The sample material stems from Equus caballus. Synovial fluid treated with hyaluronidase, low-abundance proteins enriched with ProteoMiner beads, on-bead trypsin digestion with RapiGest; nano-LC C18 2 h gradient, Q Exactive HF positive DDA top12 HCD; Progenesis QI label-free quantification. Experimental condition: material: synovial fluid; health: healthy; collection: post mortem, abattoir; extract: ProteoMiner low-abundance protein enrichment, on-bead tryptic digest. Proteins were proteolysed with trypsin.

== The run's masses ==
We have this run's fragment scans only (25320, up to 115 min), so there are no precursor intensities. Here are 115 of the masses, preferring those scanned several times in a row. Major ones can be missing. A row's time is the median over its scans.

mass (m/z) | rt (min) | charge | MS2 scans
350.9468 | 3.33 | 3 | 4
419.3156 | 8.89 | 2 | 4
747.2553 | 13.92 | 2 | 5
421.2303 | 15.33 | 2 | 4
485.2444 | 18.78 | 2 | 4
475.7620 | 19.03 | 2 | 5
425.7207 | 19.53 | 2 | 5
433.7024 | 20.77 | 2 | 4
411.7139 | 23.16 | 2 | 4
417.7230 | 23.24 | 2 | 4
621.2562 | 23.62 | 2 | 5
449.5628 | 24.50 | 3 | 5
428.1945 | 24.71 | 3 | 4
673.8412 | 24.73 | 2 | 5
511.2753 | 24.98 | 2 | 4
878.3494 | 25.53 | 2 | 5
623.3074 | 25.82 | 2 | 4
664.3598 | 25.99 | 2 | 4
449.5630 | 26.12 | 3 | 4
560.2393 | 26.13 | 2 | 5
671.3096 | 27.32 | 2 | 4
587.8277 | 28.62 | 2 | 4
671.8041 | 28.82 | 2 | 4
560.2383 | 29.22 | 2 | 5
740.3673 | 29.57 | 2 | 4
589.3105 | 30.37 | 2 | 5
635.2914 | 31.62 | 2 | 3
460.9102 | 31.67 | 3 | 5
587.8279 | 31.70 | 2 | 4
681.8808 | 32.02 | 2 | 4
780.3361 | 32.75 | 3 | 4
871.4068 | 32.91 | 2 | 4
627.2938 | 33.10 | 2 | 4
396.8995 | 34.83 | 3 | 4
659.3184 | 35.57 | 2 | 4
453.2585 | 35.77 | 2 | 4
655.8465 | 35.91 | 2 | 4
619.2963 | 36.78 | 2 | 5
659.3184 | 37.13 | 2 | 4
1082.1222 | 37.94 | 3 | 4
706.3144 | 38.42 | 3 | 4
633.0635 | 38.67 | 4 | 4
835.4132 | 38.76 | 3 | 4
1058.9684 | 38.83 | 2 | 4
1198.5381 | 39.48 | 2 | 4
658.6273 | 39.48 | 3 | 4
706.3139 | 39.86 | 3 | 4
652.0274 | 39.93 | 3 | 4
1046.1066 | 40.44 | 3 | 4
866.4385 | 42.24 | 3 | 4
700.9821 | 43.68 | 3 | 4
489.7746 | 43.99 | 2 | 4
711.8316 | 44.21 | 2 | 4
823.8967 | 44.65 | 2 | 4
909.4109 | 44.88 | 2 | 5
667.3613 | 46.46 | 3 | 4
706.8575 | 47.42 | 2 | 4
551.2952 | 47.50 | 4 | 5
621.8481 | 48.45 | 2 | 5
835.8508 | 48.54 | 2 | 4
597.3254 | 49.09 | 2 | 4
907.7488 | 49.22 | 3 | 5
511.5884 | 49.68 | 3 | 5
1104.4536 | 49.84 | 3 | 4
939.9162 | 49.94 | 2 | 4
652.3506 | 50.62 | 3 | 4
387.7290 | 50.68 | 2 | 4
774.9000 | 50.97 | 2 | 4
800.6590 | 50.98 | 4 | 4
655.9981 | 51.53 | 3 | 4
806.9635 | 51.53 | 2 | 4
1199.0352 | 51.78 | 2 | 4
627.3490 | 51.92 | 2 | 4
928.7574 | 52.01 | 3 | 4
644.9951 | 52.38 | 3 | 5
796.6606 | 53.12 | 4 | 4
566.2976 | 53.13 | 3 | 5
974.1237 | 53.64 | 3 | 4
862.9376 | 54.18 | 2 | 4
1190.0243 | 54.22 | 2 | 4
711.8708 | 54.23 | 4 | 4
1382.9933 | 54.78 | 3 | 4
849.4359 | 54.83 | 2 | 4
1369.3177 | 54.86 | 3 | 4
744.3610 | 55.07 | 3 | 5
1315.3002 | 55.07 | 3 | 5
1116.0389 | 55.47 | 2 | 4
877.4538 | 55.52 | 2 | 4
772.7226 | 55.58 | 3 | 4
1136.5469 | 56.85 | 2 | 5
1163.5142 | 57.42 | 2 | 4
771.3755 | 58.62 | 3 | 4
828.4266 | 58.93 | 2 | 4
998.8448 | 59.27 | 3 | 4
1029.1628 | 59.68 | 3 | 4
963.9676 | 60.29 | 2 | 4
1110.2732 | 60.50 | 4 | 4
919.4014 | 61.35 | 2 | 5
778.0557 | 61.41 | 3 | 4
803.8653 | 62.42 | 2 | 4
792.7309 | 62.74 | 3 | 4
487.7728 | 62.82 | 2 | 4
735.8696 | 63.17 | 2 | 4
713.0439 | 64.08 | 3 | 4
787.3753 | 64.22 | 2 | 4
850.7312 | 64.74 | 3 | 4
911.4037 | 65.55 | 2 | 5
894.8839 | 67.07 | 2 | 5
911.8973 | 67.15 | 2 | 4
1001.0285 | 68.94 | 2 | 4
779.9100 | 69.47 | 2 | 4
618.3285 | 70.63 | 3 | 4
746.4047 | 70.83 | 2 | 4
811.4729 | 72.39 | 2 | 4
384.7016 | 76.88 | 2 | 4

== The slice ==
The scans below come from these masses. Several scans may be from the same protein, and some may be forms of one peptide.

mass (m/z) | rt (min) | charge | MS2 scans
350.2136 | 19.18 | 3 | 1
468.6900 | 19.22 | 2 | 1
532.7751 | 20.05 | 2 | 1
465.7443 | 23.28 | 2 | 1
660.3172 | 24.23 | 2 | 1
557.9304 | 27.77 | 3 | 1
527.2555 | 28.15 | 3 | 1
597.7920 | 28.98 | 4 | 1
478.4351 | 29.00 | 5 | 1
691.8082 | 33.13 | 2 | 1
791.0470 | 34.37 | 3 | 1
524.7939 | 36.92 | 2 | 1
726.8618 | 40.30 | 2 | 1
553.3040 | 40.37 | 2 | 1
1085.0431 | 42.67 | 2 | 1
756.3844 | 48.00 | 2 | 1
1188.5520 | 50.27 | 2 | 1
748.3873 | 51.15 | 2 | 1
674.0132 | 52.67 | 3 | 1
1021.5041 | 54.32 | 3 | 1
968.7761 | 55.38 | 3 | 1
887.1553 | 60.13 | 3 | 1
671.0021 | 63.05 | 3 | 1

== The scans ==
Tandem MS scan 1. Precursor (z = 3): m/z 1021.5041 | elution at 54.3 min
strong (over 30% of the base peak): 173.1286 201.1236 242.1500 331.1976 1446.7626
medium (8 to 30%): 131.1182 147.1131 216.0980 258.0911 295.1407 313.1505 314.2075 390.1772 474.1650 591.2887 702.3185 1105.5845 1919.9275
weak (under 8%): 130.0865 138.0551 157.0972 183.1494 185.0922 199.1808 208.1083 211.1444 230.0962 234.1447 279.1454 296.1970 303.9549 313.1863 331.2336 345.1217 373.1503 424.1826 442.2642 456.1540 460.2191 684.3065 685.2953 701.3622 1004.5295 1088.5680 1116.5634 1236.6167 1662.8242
Peptide: SILQPSQFGGQPC[Carbamidomethyl]SEPLMTFRPC[Carbamidomethyl]IPSK (99%)
Protein: Complement component C6 (C6, A0A5F5PZ48)
Fragment annotation:
mz,ion
130.0865,y1-NH3
147.1131,y1
157.0972,y3-H2O++
173.1286,a2
183.1494,internal-PL-CO
185.0922,internal-PS
201.1236,b2
211.1444,internal-PL
216.0980,internal-SQ
230.0962,internal-PC[Carbamidomethyl]-CO
234.1447,y2
242.1500,internal-LQ
258.0911,internal-PC[Carbamidomethyl]
295.1407,internal-QPS-H2O
296.1970,b3-H2O
313.1505,internal-QPS
313.1863,y3-H2O
314.2075,b3
331.1976,y3
345.1217,internal-PC[Carbamidomethyl]S
390.1772,internal-QFGG
442.2642,b4
460.2191,internal-PSQF
474.1650,internal-PC[Carbamidomethyl]SE
684.3065,internal-PC[Carbamidomethyl]SEPL
701.3622,y6
1004.5295,y8
1088.5680,y9-NH3
1105.5845,y9
1236.6167,y10
1446.7626,y12
1662.8242,y14
1919.9275,y16

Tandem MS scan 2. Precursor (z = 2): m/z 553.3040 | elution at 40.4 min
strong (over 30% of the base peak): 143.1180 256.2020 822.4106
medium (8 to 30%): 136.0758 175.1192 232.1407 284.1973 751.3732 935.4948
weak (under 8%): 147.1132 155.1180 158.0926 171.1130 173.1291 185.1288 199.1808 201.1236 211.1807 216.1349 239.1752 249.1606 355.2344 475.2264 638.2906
Peptide: [Carbamidomethyl]-LLALYNEGR (90%)
Protein: Synaptic vesicle membrane protein VAT-1 homolog (VAT1, F6XC16)
Fragment annotation:
mz,ion
136.0758,imm. Y
143.1180,a1
158.0926,y1-NH3
171.1130,b1
175.1192,y1
185.1288,internal-LA
232.1407,y2
256.2020,a2
284.1973,b2
355.2344,b3
475.2264,y4
638.2906,y5
751.3732,y6
822.4106,y7
935.4948,y8

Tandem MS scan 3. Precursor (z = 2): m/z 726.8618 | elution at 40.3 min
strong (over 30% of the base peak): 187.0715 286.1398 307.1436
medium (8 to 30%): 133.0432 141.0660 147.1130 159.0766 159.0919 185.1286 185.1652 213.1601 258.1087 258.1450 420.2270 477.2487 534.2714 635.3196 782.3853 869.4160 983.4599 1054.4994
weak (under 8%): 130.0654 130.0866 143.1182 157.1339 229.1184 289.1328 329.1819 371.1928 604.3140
Peptide: GEVLANSFTGGIC[Carbamidomethyl]K (99%)
Protein: Complement component C6 (C6, A0A5F5PZ48)
Fragment annotation:
mz,ion
130.0866,y1-NH3
133.0432,imm. C(cam)
147.1130,y1
157.1339,internal-LA-CO
159.0766,a2
185.1286,internal-LA
185.1652,internal-VL-CO
187.0715,b2
213.1601,internal-VL
229.1184,internal-EV
258.1450,a3
286.1398,b3
289.1328,y2-H2O
307.1436,y2
329.1819,internal-TGGI
420.2270,y3
477.2487,y4
534.2714,y5
635.3196,y6
782.3853,y7
869.4160,y8
983.4599,y9
1054.4994,y10

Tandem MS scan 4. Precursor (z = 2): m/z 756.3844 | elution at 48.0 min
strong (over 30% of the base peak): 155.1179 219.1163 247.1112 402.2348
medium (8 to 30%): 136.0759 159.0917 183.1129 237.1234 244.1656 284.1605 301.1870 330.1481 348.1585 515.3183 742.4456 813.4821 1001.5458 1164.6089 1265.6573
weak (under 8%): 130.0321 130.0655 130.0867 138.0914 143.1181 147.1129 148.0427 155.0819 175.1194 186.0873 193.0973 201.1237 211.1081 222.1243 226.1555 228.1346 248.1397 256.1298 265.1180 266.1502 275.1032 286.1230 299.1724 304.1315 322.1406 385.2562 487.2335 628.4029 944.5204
Peptide: M[Oxidation]VTYGMANLLTGPK (99%)
Protein: Synaptic vesicle membrane protein VAT-1 homolog (VAT1, F6XC16)
Fragment annotation:
mz,ion
130.0867,y1-NH3
136.0759,imm. Y
147.1129,y1
155.0819,internal-GP
183.1129,b2-CH4SO
186.0873,internal-AN
201.1237,internal-VT
219.1163,a2
226.1555,y2-H2O
228.1346,internal-NL
237.1234,internal-TY-CO
244.1656,y2
247.1112,b2
256.1298,internal-TGP
265.1180,internal-TY
284.1605,y3-NH3
299.1724,internal-ANL
301.1870,y3
304.1315,internal-TYG-H2O
322.1406,internal-TYG
330.1481,b3-H2O
348.1585,b3
402.2348,y4
515.3183,y5
628.4029,y6
742.4456,y7
813.4821,y8
944.5204,y9
1001.5458,y10
1164.6089,y11
1265.6573,y12

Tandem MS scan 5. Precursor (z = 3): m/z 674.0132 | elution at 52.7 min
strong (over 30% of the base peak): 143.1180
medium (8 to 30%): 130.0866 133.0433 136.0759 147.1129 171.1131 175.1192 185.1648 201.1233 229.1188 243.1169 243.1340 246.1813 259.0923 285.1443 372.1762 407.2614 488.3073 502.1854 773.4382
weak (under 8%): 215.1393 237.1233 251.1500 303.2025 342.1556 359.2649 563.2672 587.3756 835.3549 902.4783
Peptide: AVC[Carbamidomethyl]GFHLGYLEGEVELVK (90%)
Protein: Synaptic vesicle membrane protein VAT-1 homolog (VAT1, F6XC16)
Fragment annotation:
mz,ion
130.0866,y1-NH3
133.0433,imm. C(cam)
136.0759,imm. Y
143.1180,a2
147.1129,y1
171.1131,b2
201.1233,internal-EV-CO
215.1393,internal-LE-CO
229.1188,internal-EV
243.1340,internal-LE
246.1813,y2
251.1500,internal-HL
342.1556,internal-GFH
359.2649,y3
488.3073,y4
502.1854,internal-C[Carbamidomethyl]GFH
587.3756,y5
773.4382,y7
902.4783,y8

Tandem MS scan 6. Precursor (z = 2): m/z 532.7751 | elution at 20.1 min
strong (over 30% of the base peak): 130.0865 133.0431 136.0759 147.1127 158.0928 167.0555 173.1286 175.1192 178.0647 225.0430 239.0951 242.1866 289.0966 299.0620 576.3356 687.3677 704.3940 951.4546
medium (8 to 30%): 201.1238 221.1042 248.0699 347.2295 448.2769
Peptide: ISC[Carbamidomethyl]QGATSIK (99%)
Protein: Interferon-induced very large GTPase 1 (A0A3Q2GUH9)
Fragment annotation:
mz,ion
130.0865,y1-NH3
133.0431,imm. C(cam)
147.1127,y1
173.1286,a2
201.1238,b2
242.1866,y2-H2O
248.0699,internal-SC[Carbamidomethyl]
289.0966,internal-C[Carbamidomethyl]Q
347.2295,y3
448.2769,y4
576.3356,y6
687.3677,y7-NH3
704.3940,y7
951.4546,y9

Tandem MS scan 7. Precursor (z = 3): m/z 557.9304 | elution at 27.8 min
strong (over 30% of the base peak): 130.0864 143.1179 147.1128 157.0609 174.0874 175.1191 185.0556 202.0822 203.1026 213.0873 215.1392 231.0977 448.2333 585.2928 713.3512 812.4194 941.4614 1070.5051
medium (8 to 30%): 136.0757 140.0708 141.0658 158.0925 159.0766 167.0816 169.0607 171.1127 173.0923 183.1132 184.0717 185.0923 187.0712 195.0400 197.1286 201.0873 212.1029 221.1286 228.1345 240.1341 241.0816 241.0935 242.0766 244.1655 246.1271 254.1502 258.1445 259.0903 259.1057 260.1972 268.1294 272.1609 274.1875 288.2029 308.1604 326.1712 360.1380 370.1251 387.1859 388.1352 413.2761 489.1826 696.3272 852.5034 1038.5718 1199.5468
Peptide: NSGLTEEEVQHC[Carbamidomethyl]IR (99%)
Protein: Complement component C6 (C6, A0A5F5PZ48)
Fragment annotation:
mz,ion
143.1179,internal-GL-CO
158.0925,y1-NH3
171.1127,internal-GL
174.0874,a2
175.1191,y1
184.0717,b2-H2O
185.0556,b2-NH3
197.1286,internal-LT-H2O
202.0822,b2
203.1026,internal-TE-CO
213.0873,internal-TE-H2O
215.1392,internal-LT
228.1345,internal-VQ
231.0977,internal-TE
240.1341,internal-SGL-H2O
241.0816,internal-EE-H2O
241.0935,b3-H2O
242.0766,b3-NH3
254.1502,internal-GLT-H2O
258.1445,internal-SGL
259.0903,internal-EE
259.1057,b3
272.1609,internal-GLT
288.2029,y2
360.1380,internal-TEE
370.1251,internal-EEE-H2O
388.1352,internal-EEE
448.2333,y3
489.1826,internal-TEEE
585.2928,y4
696.3272,y5-NH3
713.3512,y5
812.4194,y6
941.4614,y7
1070.5051,y8
1199.5468,y9

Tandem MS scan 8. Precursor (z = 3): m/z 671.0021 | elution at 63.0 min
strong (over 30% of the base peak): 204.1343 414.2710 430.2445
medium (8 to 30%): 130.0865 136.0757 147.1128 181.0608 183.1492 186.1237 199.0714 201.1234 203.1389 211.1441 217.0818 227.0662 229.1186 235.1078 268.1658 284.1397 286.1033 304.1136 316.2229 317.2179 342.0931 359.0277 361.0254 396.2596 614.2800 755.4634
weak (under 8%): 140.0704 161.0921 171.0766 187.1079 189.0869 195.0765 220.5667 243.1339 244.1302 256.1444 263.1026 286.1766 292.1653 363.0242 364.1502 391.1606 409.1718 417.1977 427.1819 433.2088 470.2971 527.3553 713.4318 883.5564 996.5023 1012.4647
Peptide: EDDLETDFYKDLIPLGK (90%)
Protein: Complement component C6 (C6, A0A5F5PZ48)
Fragment annotation:
mz,ion
130.0865,y1-NH3
136.0757,imm. Y
147.1128,y1
183.1492,internal-IP-CO
186.1237,y2-H2O
187.1079,y2-NH3
201.1234,internal-DL-CO
204.1343,y2
211.1441,internal-IP
217.0818,a2
227.0662,b2-H2O
229.1186,internal-DL
235.1078,internal-DF-CO
243.1339,internal-LE
244.1302,internal-KD
263.1026,internal-DF
268.1658,internal-PLG
292.1653,internal-YK
317.2179,y3
342.0931,b3-H2O
364.1502,internal-TDF
396.2596,y4-H2O
414.2710,y4
470.2971,internal-KDLI
527.3553,y5
755.4634,y7
883.5564,y8

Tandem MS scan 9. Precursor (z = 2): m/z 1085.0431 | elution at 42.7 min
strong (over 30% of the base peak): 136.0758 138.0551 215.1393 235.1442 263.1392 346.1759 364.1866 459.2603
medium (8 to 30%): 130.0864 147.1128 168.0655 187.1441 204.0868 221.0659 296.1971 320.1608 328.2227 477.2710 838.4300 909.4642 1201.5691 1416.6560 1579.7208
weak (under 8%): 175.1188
Peptide: YVTLIYTNYEAGKEDYVK (99%)
Protein: Glutathione S-transferase (LOC100053249, F6VSN2)
Fragment annotation:
mz,ion
130.0864,y1-NH3
136.0758,imm. Y
147.1128,y1
187.1441,internal-TL-CO
215.1393,internal-TL
235.1442,a2
263.1392,b2
328.2227,internal-TLI
346.1759,b3-H2O
364.1866,b3
459.2603,b4-H2O
477.2710,b4
838.4300,y7
909.4642,y8
1201.5691,y10
1416.6560,y12
1579.7208,y13

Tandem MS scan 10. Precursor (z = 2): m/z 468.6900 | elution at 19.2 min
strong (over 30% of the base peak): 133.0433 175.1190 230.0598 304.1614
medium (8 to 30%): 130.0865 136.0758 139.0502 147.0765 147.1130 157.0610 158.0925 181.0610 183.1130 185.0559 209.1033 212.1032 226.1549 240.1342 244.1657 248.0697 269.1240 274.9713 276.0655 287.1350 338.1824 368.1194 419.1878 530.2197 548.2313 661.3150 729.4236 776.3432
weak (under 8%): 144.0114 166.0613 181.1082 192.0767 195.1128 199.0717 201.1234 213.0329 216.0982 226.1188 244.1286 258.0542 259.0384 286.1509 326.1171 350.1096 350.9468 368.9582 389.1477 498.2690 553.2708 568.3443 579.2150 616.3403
Peptide: C[Carbamidomethyl]DLEDER (99%)
Protein: small monomeric GTPase (RAP1B, A0A5F5PF18)
Fragment annotation:
mz,ion
133.0433,a1
158.0925,y1-NH3
175.1190,y1
248.0697,a2
258.0542,b2-H2O
276.0655,b2
286.1509,y2-H2O
287.1350,y2-NH3
304.1614,y2
389.1477,b3
419.1878,y3
530.2197,y4-H2O
548.2313,y4
661.3150,y5
776.3432,y6

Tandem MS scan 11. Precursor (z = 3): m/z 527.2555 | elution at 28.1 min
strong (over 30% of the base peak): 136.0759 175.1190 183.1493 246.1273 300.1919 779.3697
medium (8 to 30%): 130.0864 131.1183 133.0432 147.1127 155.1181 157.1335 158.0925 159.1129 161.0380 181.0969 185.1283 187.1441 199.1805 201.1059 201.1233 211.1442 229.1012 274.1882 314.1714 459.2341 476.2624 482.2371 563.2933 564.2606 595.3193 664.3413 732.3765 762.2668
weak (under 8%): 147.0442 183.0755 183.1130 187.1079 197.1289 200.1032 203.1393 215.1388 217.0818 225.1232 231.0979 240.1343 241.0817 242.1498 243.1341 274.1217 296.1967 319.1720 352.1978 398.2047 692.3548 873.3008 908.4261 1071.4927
Peptide: LQEEANYHLYGSR (95%)
Protein: Receptor-interacting serine/threonine-protein kinase 1 (RIPK1, F6RUM0)
Fragment annotation:
mz,ion
136.0759,imm. Y
158.0925,y1-NH3
175.1190,y1
225.1232,b2-NH3
242.1498,b2
319.1720,y3
482.2371,y4
595.3193,y5
732.3765,y6

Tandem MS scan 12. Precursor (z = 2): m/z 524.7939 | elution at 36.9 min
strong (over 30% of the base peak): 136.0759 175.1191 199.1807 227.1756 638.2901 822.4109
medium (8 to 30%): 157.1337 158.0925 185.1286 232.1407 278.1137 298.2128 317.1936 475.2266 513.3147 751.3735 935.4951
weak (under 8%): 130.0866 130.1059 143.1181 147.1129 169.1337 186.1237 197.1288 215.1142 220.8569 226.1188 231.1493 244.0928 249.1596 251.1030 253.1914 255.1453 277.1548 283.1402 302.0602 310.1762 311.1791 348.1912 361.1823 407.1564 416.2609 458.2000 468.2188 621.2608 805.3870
Against scan 2, the neutral mass is about 57.02 Da lighter. Shared peaks include scan 2's y1, y2, y4, y5, y6, y7 and y8. Moved by the same mass: scan 2's b2 to 227.1756, b3 to 298.2128.
Peptide: LLALYNEGR (99%)
Protein: Synaptic vesicle membrane protein VAT-1 homolog (VAT1, F6XC16)
Fragment annotation:
mz,ion
136.0759,imm. Y
157.1337,internal-LA-CO
158.0925,y1-NH3
175.1191,y1
185.1286,internal-LA
199.1807,a2
215.1142,y2-NH3
227.1756,b2
232.1407,y2
244.0928,internal-NE
249.1596,internal-LY-CO
277.1548,internal-LY
278.1137,internal-YN
298.2128,b3
348.1912,internal-ALY
361.1823,y3
407.1564,internal-YNE
458.2000,y4-NH3
475.2266,y4
621.2608,y5-NH3
638.2901,y5
751.3735,y6
805.3870,y7-NH3
822.4109,y7
935.4951,y8

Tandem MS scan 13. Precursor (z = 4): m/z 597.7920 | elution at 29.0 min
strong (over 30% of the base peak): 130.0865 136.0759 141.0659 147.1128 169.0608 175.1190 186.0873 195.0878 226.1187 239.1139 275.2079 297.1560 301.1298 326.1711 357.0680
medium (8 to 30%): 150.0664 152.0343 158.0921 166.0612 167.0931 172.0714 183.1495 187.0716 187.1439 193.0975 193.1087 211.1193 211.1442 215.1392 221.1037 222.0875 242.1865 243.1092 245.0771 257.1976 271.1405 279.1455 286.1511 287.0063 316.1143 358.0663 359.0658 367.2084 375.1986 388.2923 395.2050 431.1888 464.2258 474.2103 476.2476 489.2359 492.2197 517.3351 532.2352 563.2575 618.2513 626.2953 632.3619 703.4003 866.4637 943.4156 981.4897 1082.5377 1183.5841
Peptide: ANGVTHPIDYHTTDYADEIKK (99%)
Protein: Synaptic vesicle membrane protein VAT-1 homolog (VAT1, F6XC16)
Fragment annotation:
mz,ion
130.0865,y1-NH3
136.0759,imm. Y
147.1128,y1
158.0921,a2
169.0608,b2-NH3
186.0873,b2
243.1092,b3
257.1976,y2-H2O
271.1405,internal-NGV
275.2079,y2
316.1143,internal-ADE
326.1711,internal-PID
388.2923,y3
395.2050,internal-GVTH
489.2359,internal-PIDY
517.3351,y4
563.2575,b6-NH3
626.2953,internal-PIDYH
632.3619,y5
703.4003,y6
866.4637,y7
981.4897,y8
1082.5377,y9
1183.5841,y10

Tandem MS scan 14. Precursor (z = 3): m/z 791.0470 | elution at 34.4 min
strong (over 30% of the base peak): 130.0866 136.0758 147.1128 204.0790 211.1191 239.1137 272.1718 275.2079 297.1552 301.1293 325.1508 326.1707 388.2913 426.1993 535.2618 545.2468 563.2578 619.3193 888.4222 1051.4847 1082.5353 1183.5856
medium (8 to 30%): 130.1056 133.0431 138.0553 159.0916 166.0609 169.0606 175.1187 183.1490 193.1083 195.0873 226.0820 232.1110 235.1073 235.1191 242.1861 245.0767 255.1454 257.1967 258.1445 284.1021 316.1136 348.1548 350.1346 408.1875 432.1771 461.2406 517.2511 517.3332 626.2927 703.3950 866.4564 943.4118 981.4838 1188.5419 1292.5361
Compared with scan 13, the neutral mass is about 17.02 Da lighter. Recurring here: that scan's y2, y3, y4, y6, y7, y8, y9 and y10. Shifted by that mass: scan 13's b3 to 226.0820.
Peptide: AN[Ammonia-loss]GVTHPIDYHTTDYADEIKK (70%)
Protein: Synaptic vesicle membrane protein VAT-1 homolog (VAT1, F6XC16), if the peptide is right
Fragment annotation:
mz,ion
130.0866,y1-NH3
136.0758,imm. Y
147.1128,y1
169.0606,b2
211.1191,internal-TH-CO
226.0820,b3
235.1073,internal-YA
235.1191,internal-HP
239.1137,internal-TH
242.1861,internal-IK
245.0767,internal-DE
257.1967,y2-H2O
258.1445,internal-GVT
275.2079,y2
297.1552,a4
301.1293,internal-YH
316.1136,internal-ADE
325.1508,b4
326.1707,internal-PID
350.1346,internal-DYA
388.2913,y3
408.1875,b5-H2O
426.1993,b5
517.3332,y4
535.2618,a6
545.2468,b6-H2O
563.2578,b6
626.2927,internal-PIDYH
703.3950,y6
866.4564,y7
888.4222,b9
981.4838,y8
1051.4847,b10
1082.5353,y9
1183.5856,y10
1188.5419,b11

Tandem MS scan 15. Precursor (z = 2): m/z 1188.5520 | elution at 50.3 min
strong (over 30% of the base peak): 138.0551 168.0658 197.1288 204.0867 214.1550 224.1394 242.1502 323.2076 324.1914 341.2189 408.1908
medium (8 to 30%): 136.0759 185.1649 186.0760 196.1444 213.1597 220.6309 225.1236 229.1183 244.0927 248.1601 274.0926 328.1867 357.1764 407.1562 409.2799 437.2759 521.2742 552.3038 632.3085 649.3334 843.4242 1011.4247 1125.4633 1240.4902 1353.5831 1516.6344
Peptide: QIVIDQYYLDNSC[Carbamidomethyl]DQLC[Carbamidomethyl]TK (99%)
Protein: Complement component C6 (C6, A0A5F5PZ48)
Fragment annotation:
mz,ion
136.0759,imm. Y
185.1649,internal-IV-CO
213.1597,internal-IV
214.1550,a2
224.1394,b2-H2O
225.1236,b2-NH3
229.1183,internal-ID
242.1502,b2
244.0927,internal-DQ
248.1601,y2
323.2076,b3-H2O
324.1914,b3-NH3
328.1867,internal-VID
341.2189,b3
357.1764,internal-IDQ
407.1562,internal-DQY
408.1908,y3
437.2759,b4-NH3
521.2742,y4
552.3038,b5-NH3
632.3085,y5-NH3
649.3334,y5
843.4242,b7-NH3
1011.4247,y8
1125.4633,y9
1240.4902,y10
1353.5831,y11
1516.6344,y12

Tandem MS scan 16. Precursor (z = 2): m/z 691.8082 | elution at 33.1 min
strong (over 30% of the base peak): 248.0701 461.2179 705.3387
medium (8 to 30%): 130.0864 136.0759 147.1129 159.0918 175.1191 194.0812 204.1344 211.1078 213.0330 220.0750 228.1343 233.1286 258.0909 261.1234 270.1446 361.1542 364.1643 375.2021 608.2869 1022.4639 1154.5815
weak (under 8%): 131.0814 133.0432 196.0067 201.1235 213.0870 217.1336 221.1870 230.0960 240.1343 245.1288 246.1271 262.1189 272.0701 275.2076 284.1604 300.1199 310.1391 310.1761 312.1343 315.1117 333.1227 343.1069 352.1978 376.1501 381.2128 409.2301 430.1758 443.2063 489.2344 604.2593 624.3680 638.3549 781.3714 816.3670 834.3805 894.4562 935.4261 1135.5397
Peptide: SC[Carbamidomethyl]ISTEPFPC[Carbamidomethyl]GK (99%)
Protein: Coagulation factor X (F10, F6TDH5)
Fragment annotation:
mz,ion
130.0864,y1-NH3
133.0432,imm. C(cam)
147.1129,y1
201.1235,internal-IS
204.1344,y2
217.1336,internal-PF-CO
220.0750,a2
230.0960,internal-PC[Carbamidomethyl]-CO
245.1288,internal-PF
248.0701,b2
258.0909,internal-PC[Carbamidomethyl]
315.1117,internal-PC[Carbamidomethyl]G
361.1542,b3
364.1643,y3
430.1758,b4-H2O
443.2063,y4-H2O
461.2179,y4
608.2869,y5
705.3387,y6
816.3670,y7-H2O
834.3805,y7
935.4261,y8
1022.4639,y9
1135.5397,y10

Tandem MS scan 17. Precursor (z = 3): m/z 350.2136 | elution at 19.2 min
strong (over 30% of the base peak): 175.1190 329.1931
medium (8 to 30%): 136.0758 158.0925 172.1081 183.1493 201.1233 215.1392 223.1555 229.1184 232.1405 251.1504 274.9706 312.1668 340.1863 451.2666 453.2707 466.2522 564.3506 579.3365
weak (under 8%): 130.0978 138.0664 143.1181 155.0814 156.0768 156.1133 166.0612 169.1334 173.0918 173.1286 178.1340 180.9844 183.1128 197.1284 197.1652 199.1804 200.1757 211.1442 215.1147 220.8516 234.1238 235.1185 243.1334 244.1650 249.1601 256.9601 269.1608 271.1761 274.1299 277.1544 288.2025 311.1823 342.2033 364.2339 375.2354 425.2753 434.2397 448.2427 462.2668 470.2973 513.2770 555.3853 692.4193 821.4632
Peptide: KVEILHPGR (99%)
Protein: Complement component C6 (C6, A0A5F5PZ48)
Fragment annotation:
mz,ion
155.0814,internal-PG
158.0925,y1-NH3
175.1190,y1
200.1757,a2
201.1233,internal-VE-CO
211.1442,b2-NH3
215.1147,y2-NH3
215.1392,internal-EI-CO
223.1555,internal-LH-CO
229.1184,internal-VE
232.1405,y2
235.1185,internal-HP
243.1334,internal-EI
251.1504,internal-LH
311.1823,y3-H2O
312.1668,y3-NH3
329.1931,y3
340.1863,b3-NH3
342.2033,internal-VEI
364.2339,internal-ILH
448.2427,y4-H2O
453.2707,b4-NH3
466.2522,y4
470.2973,b4
579.3365,y5
692.4193,y6
821.4632,y7

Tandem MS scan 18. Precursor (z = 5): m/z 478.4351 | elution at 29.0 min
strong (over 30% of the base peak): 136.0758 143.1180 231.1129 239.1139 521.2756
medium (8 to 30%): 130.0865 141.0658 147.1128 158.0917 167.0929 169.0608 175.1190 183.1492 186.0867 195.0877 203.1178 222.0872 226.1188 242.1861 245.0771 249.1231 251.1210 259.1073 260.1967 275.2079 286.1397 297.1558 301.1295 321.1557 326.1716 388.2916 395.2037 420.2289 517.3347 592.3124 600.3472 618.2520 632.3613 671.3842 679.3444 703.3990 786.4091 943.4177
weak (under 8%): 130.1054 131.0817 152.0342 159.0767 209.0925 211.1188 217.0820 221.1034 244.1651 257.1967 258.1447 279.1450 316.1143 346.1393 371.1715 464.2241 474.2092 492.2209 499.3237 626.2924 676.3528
The same neutral mass as scan 13, in a different charge state and at about the same time. Shared peaks include scan 13's b2, y1, y2, y3, y4, y5 and y6.
Peptide: ANGVTHPIDYHTTDYADEIKK (90%)
Protein: Synaptic vesicle membrane protein VAT-1 homolog (VAT1, F6XC16)
Fragment annotation:
mz,ion
130.0865,y1-NH3
136.0758,imm. Y
147.1128,y1
158.0917,a2
169.0608,b2-NH3
186.0867,b2
257.1967,y2-H2O
258.1447,internal-GVT
275.2079,y2
316.1143,internal-ADE
326.1716,internal-PID
388.2916,y3
395.2037,y10+++
499.3237,y4-H2O
517.3347,y4
626.2924,internal-PIDYH
632.3613,y5
703.3990,y6

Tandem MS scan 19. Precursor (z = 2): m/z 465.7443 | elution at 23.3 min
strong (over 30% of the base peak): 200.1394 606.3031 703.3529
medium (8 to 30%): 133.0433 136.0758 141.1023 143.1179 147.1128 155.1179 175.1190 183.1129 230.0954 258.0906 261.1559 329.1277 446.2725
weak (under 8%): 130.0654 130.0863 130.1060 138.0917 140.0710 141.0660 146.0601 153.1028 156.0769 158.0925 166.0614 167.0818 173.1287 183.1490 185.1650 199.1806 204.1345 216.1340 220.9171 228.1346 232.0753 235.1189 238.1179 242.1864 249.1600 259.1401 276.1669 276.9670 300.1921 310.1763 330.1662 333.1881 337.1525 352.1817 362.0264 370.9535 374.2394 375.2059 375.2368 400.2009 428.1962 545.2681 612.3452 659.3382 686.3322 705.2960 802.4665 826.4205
Peptide: NIPC[Carbamidomethyl]AVTR (99%)
Protein: Complement component C6 (C6, A0A5F5PZ48)
Fragment annotation:
mz,ion
133.0433,imm. C(cam)
158.0925,y1-NH3
175.1190,y1
200.1394,a2
228.1346,b2
230.0954,internal-PC[Carbamidomethyl]-CO
232.0753,internal-C[Carbamidomethyl]A
258.0906,internal-PC[Carbamidomethyl]
259.1401,y2-NH3
276.1669,y2
329.1277,internal-PC[Carbamidomethyl]A
352.1817,y6++
375.2368,y3
428.1962,internal-PC[Carbamidomethyl]AV
446.2725,y4
606.3031,y5
686.3322,y6-NH3
703.3529,y6

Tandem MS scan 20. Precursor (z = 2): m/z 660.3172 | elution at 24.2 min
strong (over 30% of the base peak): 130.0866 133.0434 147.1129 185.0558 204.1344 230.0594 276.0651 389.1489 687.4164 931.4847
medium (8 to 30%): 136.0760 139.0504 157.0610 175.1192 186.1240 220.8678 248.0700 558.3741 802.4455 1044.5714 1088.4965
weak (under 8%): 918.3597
Relative to scan 10, the neutral mass is about 383.25 Da heavier. Recurring here: scan 10's b2 and b3. Shifted by that mass: that scan's y1 to 558.3741 (y5 here), y2 to 687.4164 (y6 here), y3 to 802.4455 (y7 here), y4 to 931.4847 (y8 here), y5 to 1044.5714 (y9 here).
Peptide: C[Carbamidomethyl]DLEDERVVGK (99%)
Protein: small monomeric GTPase (RAP1B, A0A5F5PF18)
Fragment annotation:
mz,ion
130.0866,y1-NH3
133.0434,a1
147.1129,y1
186.1240,y2-H2O
204.1344,y2
248.0700,a2
276.0651,b2
389.1489,b3
558.3741,y5
687.4164,y6
802.4455,y7
918.3597,b7
931.4847,y8
1044.5714,y9

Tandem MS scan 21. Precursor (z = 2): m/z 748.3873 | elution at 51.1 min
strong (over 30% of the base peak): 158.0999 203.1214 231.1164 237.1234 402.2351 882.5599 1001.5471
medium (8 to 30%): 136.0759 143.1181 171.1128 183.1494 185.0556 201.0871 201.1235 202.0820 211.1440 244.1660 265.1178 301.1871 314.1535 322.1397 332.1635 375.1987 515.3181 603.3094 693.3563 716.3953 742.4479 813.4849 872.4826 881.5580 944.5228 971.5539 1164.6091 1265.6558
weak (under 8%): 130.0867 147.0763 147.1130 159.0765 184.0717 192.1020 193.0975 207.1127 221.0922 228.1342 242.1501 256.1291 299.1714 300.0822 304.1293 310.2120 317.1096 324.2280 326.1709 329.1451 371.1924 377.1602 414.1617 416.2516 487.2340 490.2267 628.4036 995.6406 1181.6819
Compared with scan 4, this peptide measures about 15.99 Da lighter. Recurring here: that scan's y5, y6, y7, y8, y9, y10, y11 and y12. Moved by the same mass: scan 4's b2 to 231.1164, b3 to 332.1635.
Peptide: MVTYGMANLLTGPK (99%)
Protein: Synaptic vesicle membrane protein VAT-1 homolog (VAT1, F6XC16)
Fragment annotation:
mz,ion
130.0867,y1-NH3
136.0759,imm. Y
147.1130,y1
159.0765,internal-TG
193.0975,internal-YG-CO
201.1235,internal-VT
203.1214,a2
221.0922,internal-YG
228.1342,internal-NL
231.1164,b2
237.1234,internal-TY-CO
244.1660,y2
256.1291,internal-TGP
265.1178,internal-TY
299.1714,internal-ANL
301.1871,y3
304.1293,internal-TYG-H2O
314.1535,b3-H2O
322.1397,internal-TYG
332.1635,b3
402.2351,y4
515.3181,y5
628.4036,y6
742.4479,y7
813.4849,y8
944.5228,y9
1001.5471,y10
1164.6091,y11
1265.6558,y12

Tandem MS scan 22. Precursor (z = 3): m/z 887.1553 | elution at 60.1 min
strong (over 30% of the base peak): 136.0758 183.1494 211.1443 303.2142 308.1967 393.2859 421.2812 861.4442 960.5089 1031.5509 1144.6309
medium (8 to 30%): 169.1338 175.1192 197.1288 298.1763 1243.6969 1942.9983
Peptide: LPPLPVTPGMEGAGVVIAVGEGVTDRK (90%)
Protein: Synaptic vesicle membrane protein VAT-1 homolog (VAT1, F6XC16)
Fragment annotation:
mz,ion
169.1338,internal-PV-CO
183.1494,a2
197.1288,internal-PV
211.1443,b2
298.1763,internal-PVT
303.2142,y2
308.1967,b3
393.2859,a4
421.2812,b4
861.4442,y8
960.5089,y9
1031.5509,y10
1144.6309,y11
1243.6969,y12

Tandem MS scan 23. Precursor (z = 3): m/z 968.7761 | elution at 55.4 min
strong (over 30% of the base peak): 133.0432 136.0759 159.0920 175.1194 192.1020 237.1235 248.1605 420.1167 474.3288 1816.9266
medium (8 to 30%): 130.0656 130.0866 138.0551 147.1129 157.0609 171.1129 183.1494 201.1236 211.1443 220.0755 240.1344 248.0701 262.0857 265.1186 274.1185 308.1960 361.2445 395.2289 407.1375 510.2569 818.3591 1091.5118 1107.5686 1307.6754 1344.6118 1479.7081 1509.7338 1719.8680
Peptide: YTC[Carbamidomethyl]SGDSWMPPISDSLTC[Carbamidomethyl]EKDILTK (90%)
Protein: Complement component C6 (C6, A0A5F5PZ48)
Fragment annotation:
mz,ion
130.0866,y1-NH3
133.0432,imm. C(cam)
136.0759,imm. Y
147.1129,y1
159.0920,imm. W
183.1494,internal-PI-CO
201.1236,internal-IS
211.1443,internal-PI
220.0755,internal-C[Carbamidomethyl]S-CO
237.1235,a2
248.0701,internal-C[Carbamidomethyl]S
248.1605,y2
262.0857,internal-TC[Carbamidomethyl]
265.1186,b2
274.1185,internal-SW
308.1960,internal-PPI
361.2445,y3
395.2289,internal-PPIS
407.1375,b3-H2O
420.1167,internal-C[Carbamidomethyl]SGD
474.3288,y4
510.2569,internal-PPISD
1107.5686,y9
1307.6754,y11
1509.7338,y13
1719.8680,y15
1816.9266,y16

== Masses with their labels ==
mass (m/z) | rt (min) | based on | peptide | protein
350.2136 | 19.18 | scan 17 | KVEILHPGR | Complement component C6 (A0A5F5PZ48)
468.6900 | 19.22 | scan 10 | C[Carbamidomethyl]DLEDER | RAP1B
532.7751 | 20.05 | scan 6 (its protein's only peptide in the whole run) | ISC[Carbamidomethyl]QGATSIK | Interferon-induced very large GTPase 1 (A0A3Q2GUH9) (rests on one peptide)
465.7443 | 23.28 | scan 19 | NIPC[Carbamidomethyl]AVTR | Complement component C6 (A0A5F5PZ48)
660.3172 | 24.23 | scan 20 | C[Carbamidomethyl]DLEDERVVGK | RAP1B
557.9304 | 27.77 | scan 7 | NSGLTEEEVQHC[Carbamidomethyl]IR | Complement component C6 (A0A5F5PZ48)
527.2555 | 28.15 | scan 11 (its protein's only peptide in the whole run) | LQEEANYHLYGSR | RIPK1 (rests on one peptide)
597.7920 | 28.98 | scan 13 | ANGVTHPIDYHTTDYADEIKK | VAT1
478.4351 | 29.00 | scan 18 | ANGVTHPIDYHTTDYADEIKK | VAT1
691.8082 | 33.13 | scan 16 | SC[Carbamidomethyl]ISTEPFPC[Carbamidomethyl]GK | F10
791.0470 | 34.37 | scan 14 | AN[Ammonia-loss]GVTHPIDYHTTDYADEIKK (uncertain) | VAT1, if the peptide is right
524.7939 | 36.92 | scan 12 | LLALYNEGR | VAT1
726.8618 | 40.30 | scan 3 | GEVLANSFTGGIC[Carbamidomethyl]K | Complement component C6 (A0A5F5PZ48)
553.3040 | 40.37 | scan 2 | [Carbamidomethyl]-LLALYNEGR | VAT1
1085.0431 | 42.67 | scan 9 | YVTLIYTNYEAGKEDYVK | Glutathione S-transferase (F6VSN2)
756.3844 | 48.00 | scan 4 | M[Oxidation]VTYGMANLLTGPK | VAT1
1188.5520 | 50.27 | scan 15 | QIVIDQYYLDNSC[Carbamidomethyl]DQLC[Carbamidomethyl]TK | Complement component C6 (A0A5F5PZ48)
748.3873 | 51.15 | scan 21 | MVTYGMANLLTGPK | VAT1
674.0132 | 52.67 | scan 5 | AVC[Carbamidomethyl]GFHLGYLEGEVELVK | VAT1
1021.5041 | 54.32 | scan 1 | SILQPSQFGGQPC[Carbamidomethyl]SEPLMTFRPC[Carbamidomethyl]IPSK | Complement component C6 (A0A5F5PZ48)
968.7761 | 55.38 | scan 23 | YTC[Carbamidomethyl]SGDSWMPPISDSLTC[Carbamidomethyl]EKDILTK | Complement component C6 (A0A5F5PZ48)
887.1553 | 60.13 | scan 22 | LPPLPVTPGMEGAGVVIAVGEGVTDRK | VAT1
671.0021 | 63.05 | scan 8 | EDDLETDFYKDLIPLGK | Complement component C6 (A0A5F5PZ48)

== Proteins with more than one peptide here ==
- Scans 1, 3, 7, 8, 15, 17, 19 and 23: 8 peptides of Complement component C6 (C6, A0A5F5PZ48). These scans cover residues 69-87, 125-151, 226-239, 267-283, 408-421, 516-523, 764-788 and 943-951 of its 954 residues.
- Scans 2, 4, 5, 12, 13, 18, 21 and 22: 5 peptides of Synaptic vesicle membrane protein VAT-1 homolog (VAT1, F6XC16). These scans cover residues 110-136, 238-258, 289-302, 329-346 and 352-360 of its 422 residues. Scan 14 may belong here too.
- Scans 10 and 20: 2 peptides of small monomeric GTPase (RAP1B, A0A5F5PF18). These scans cover residues 118-128 of its 184 residues.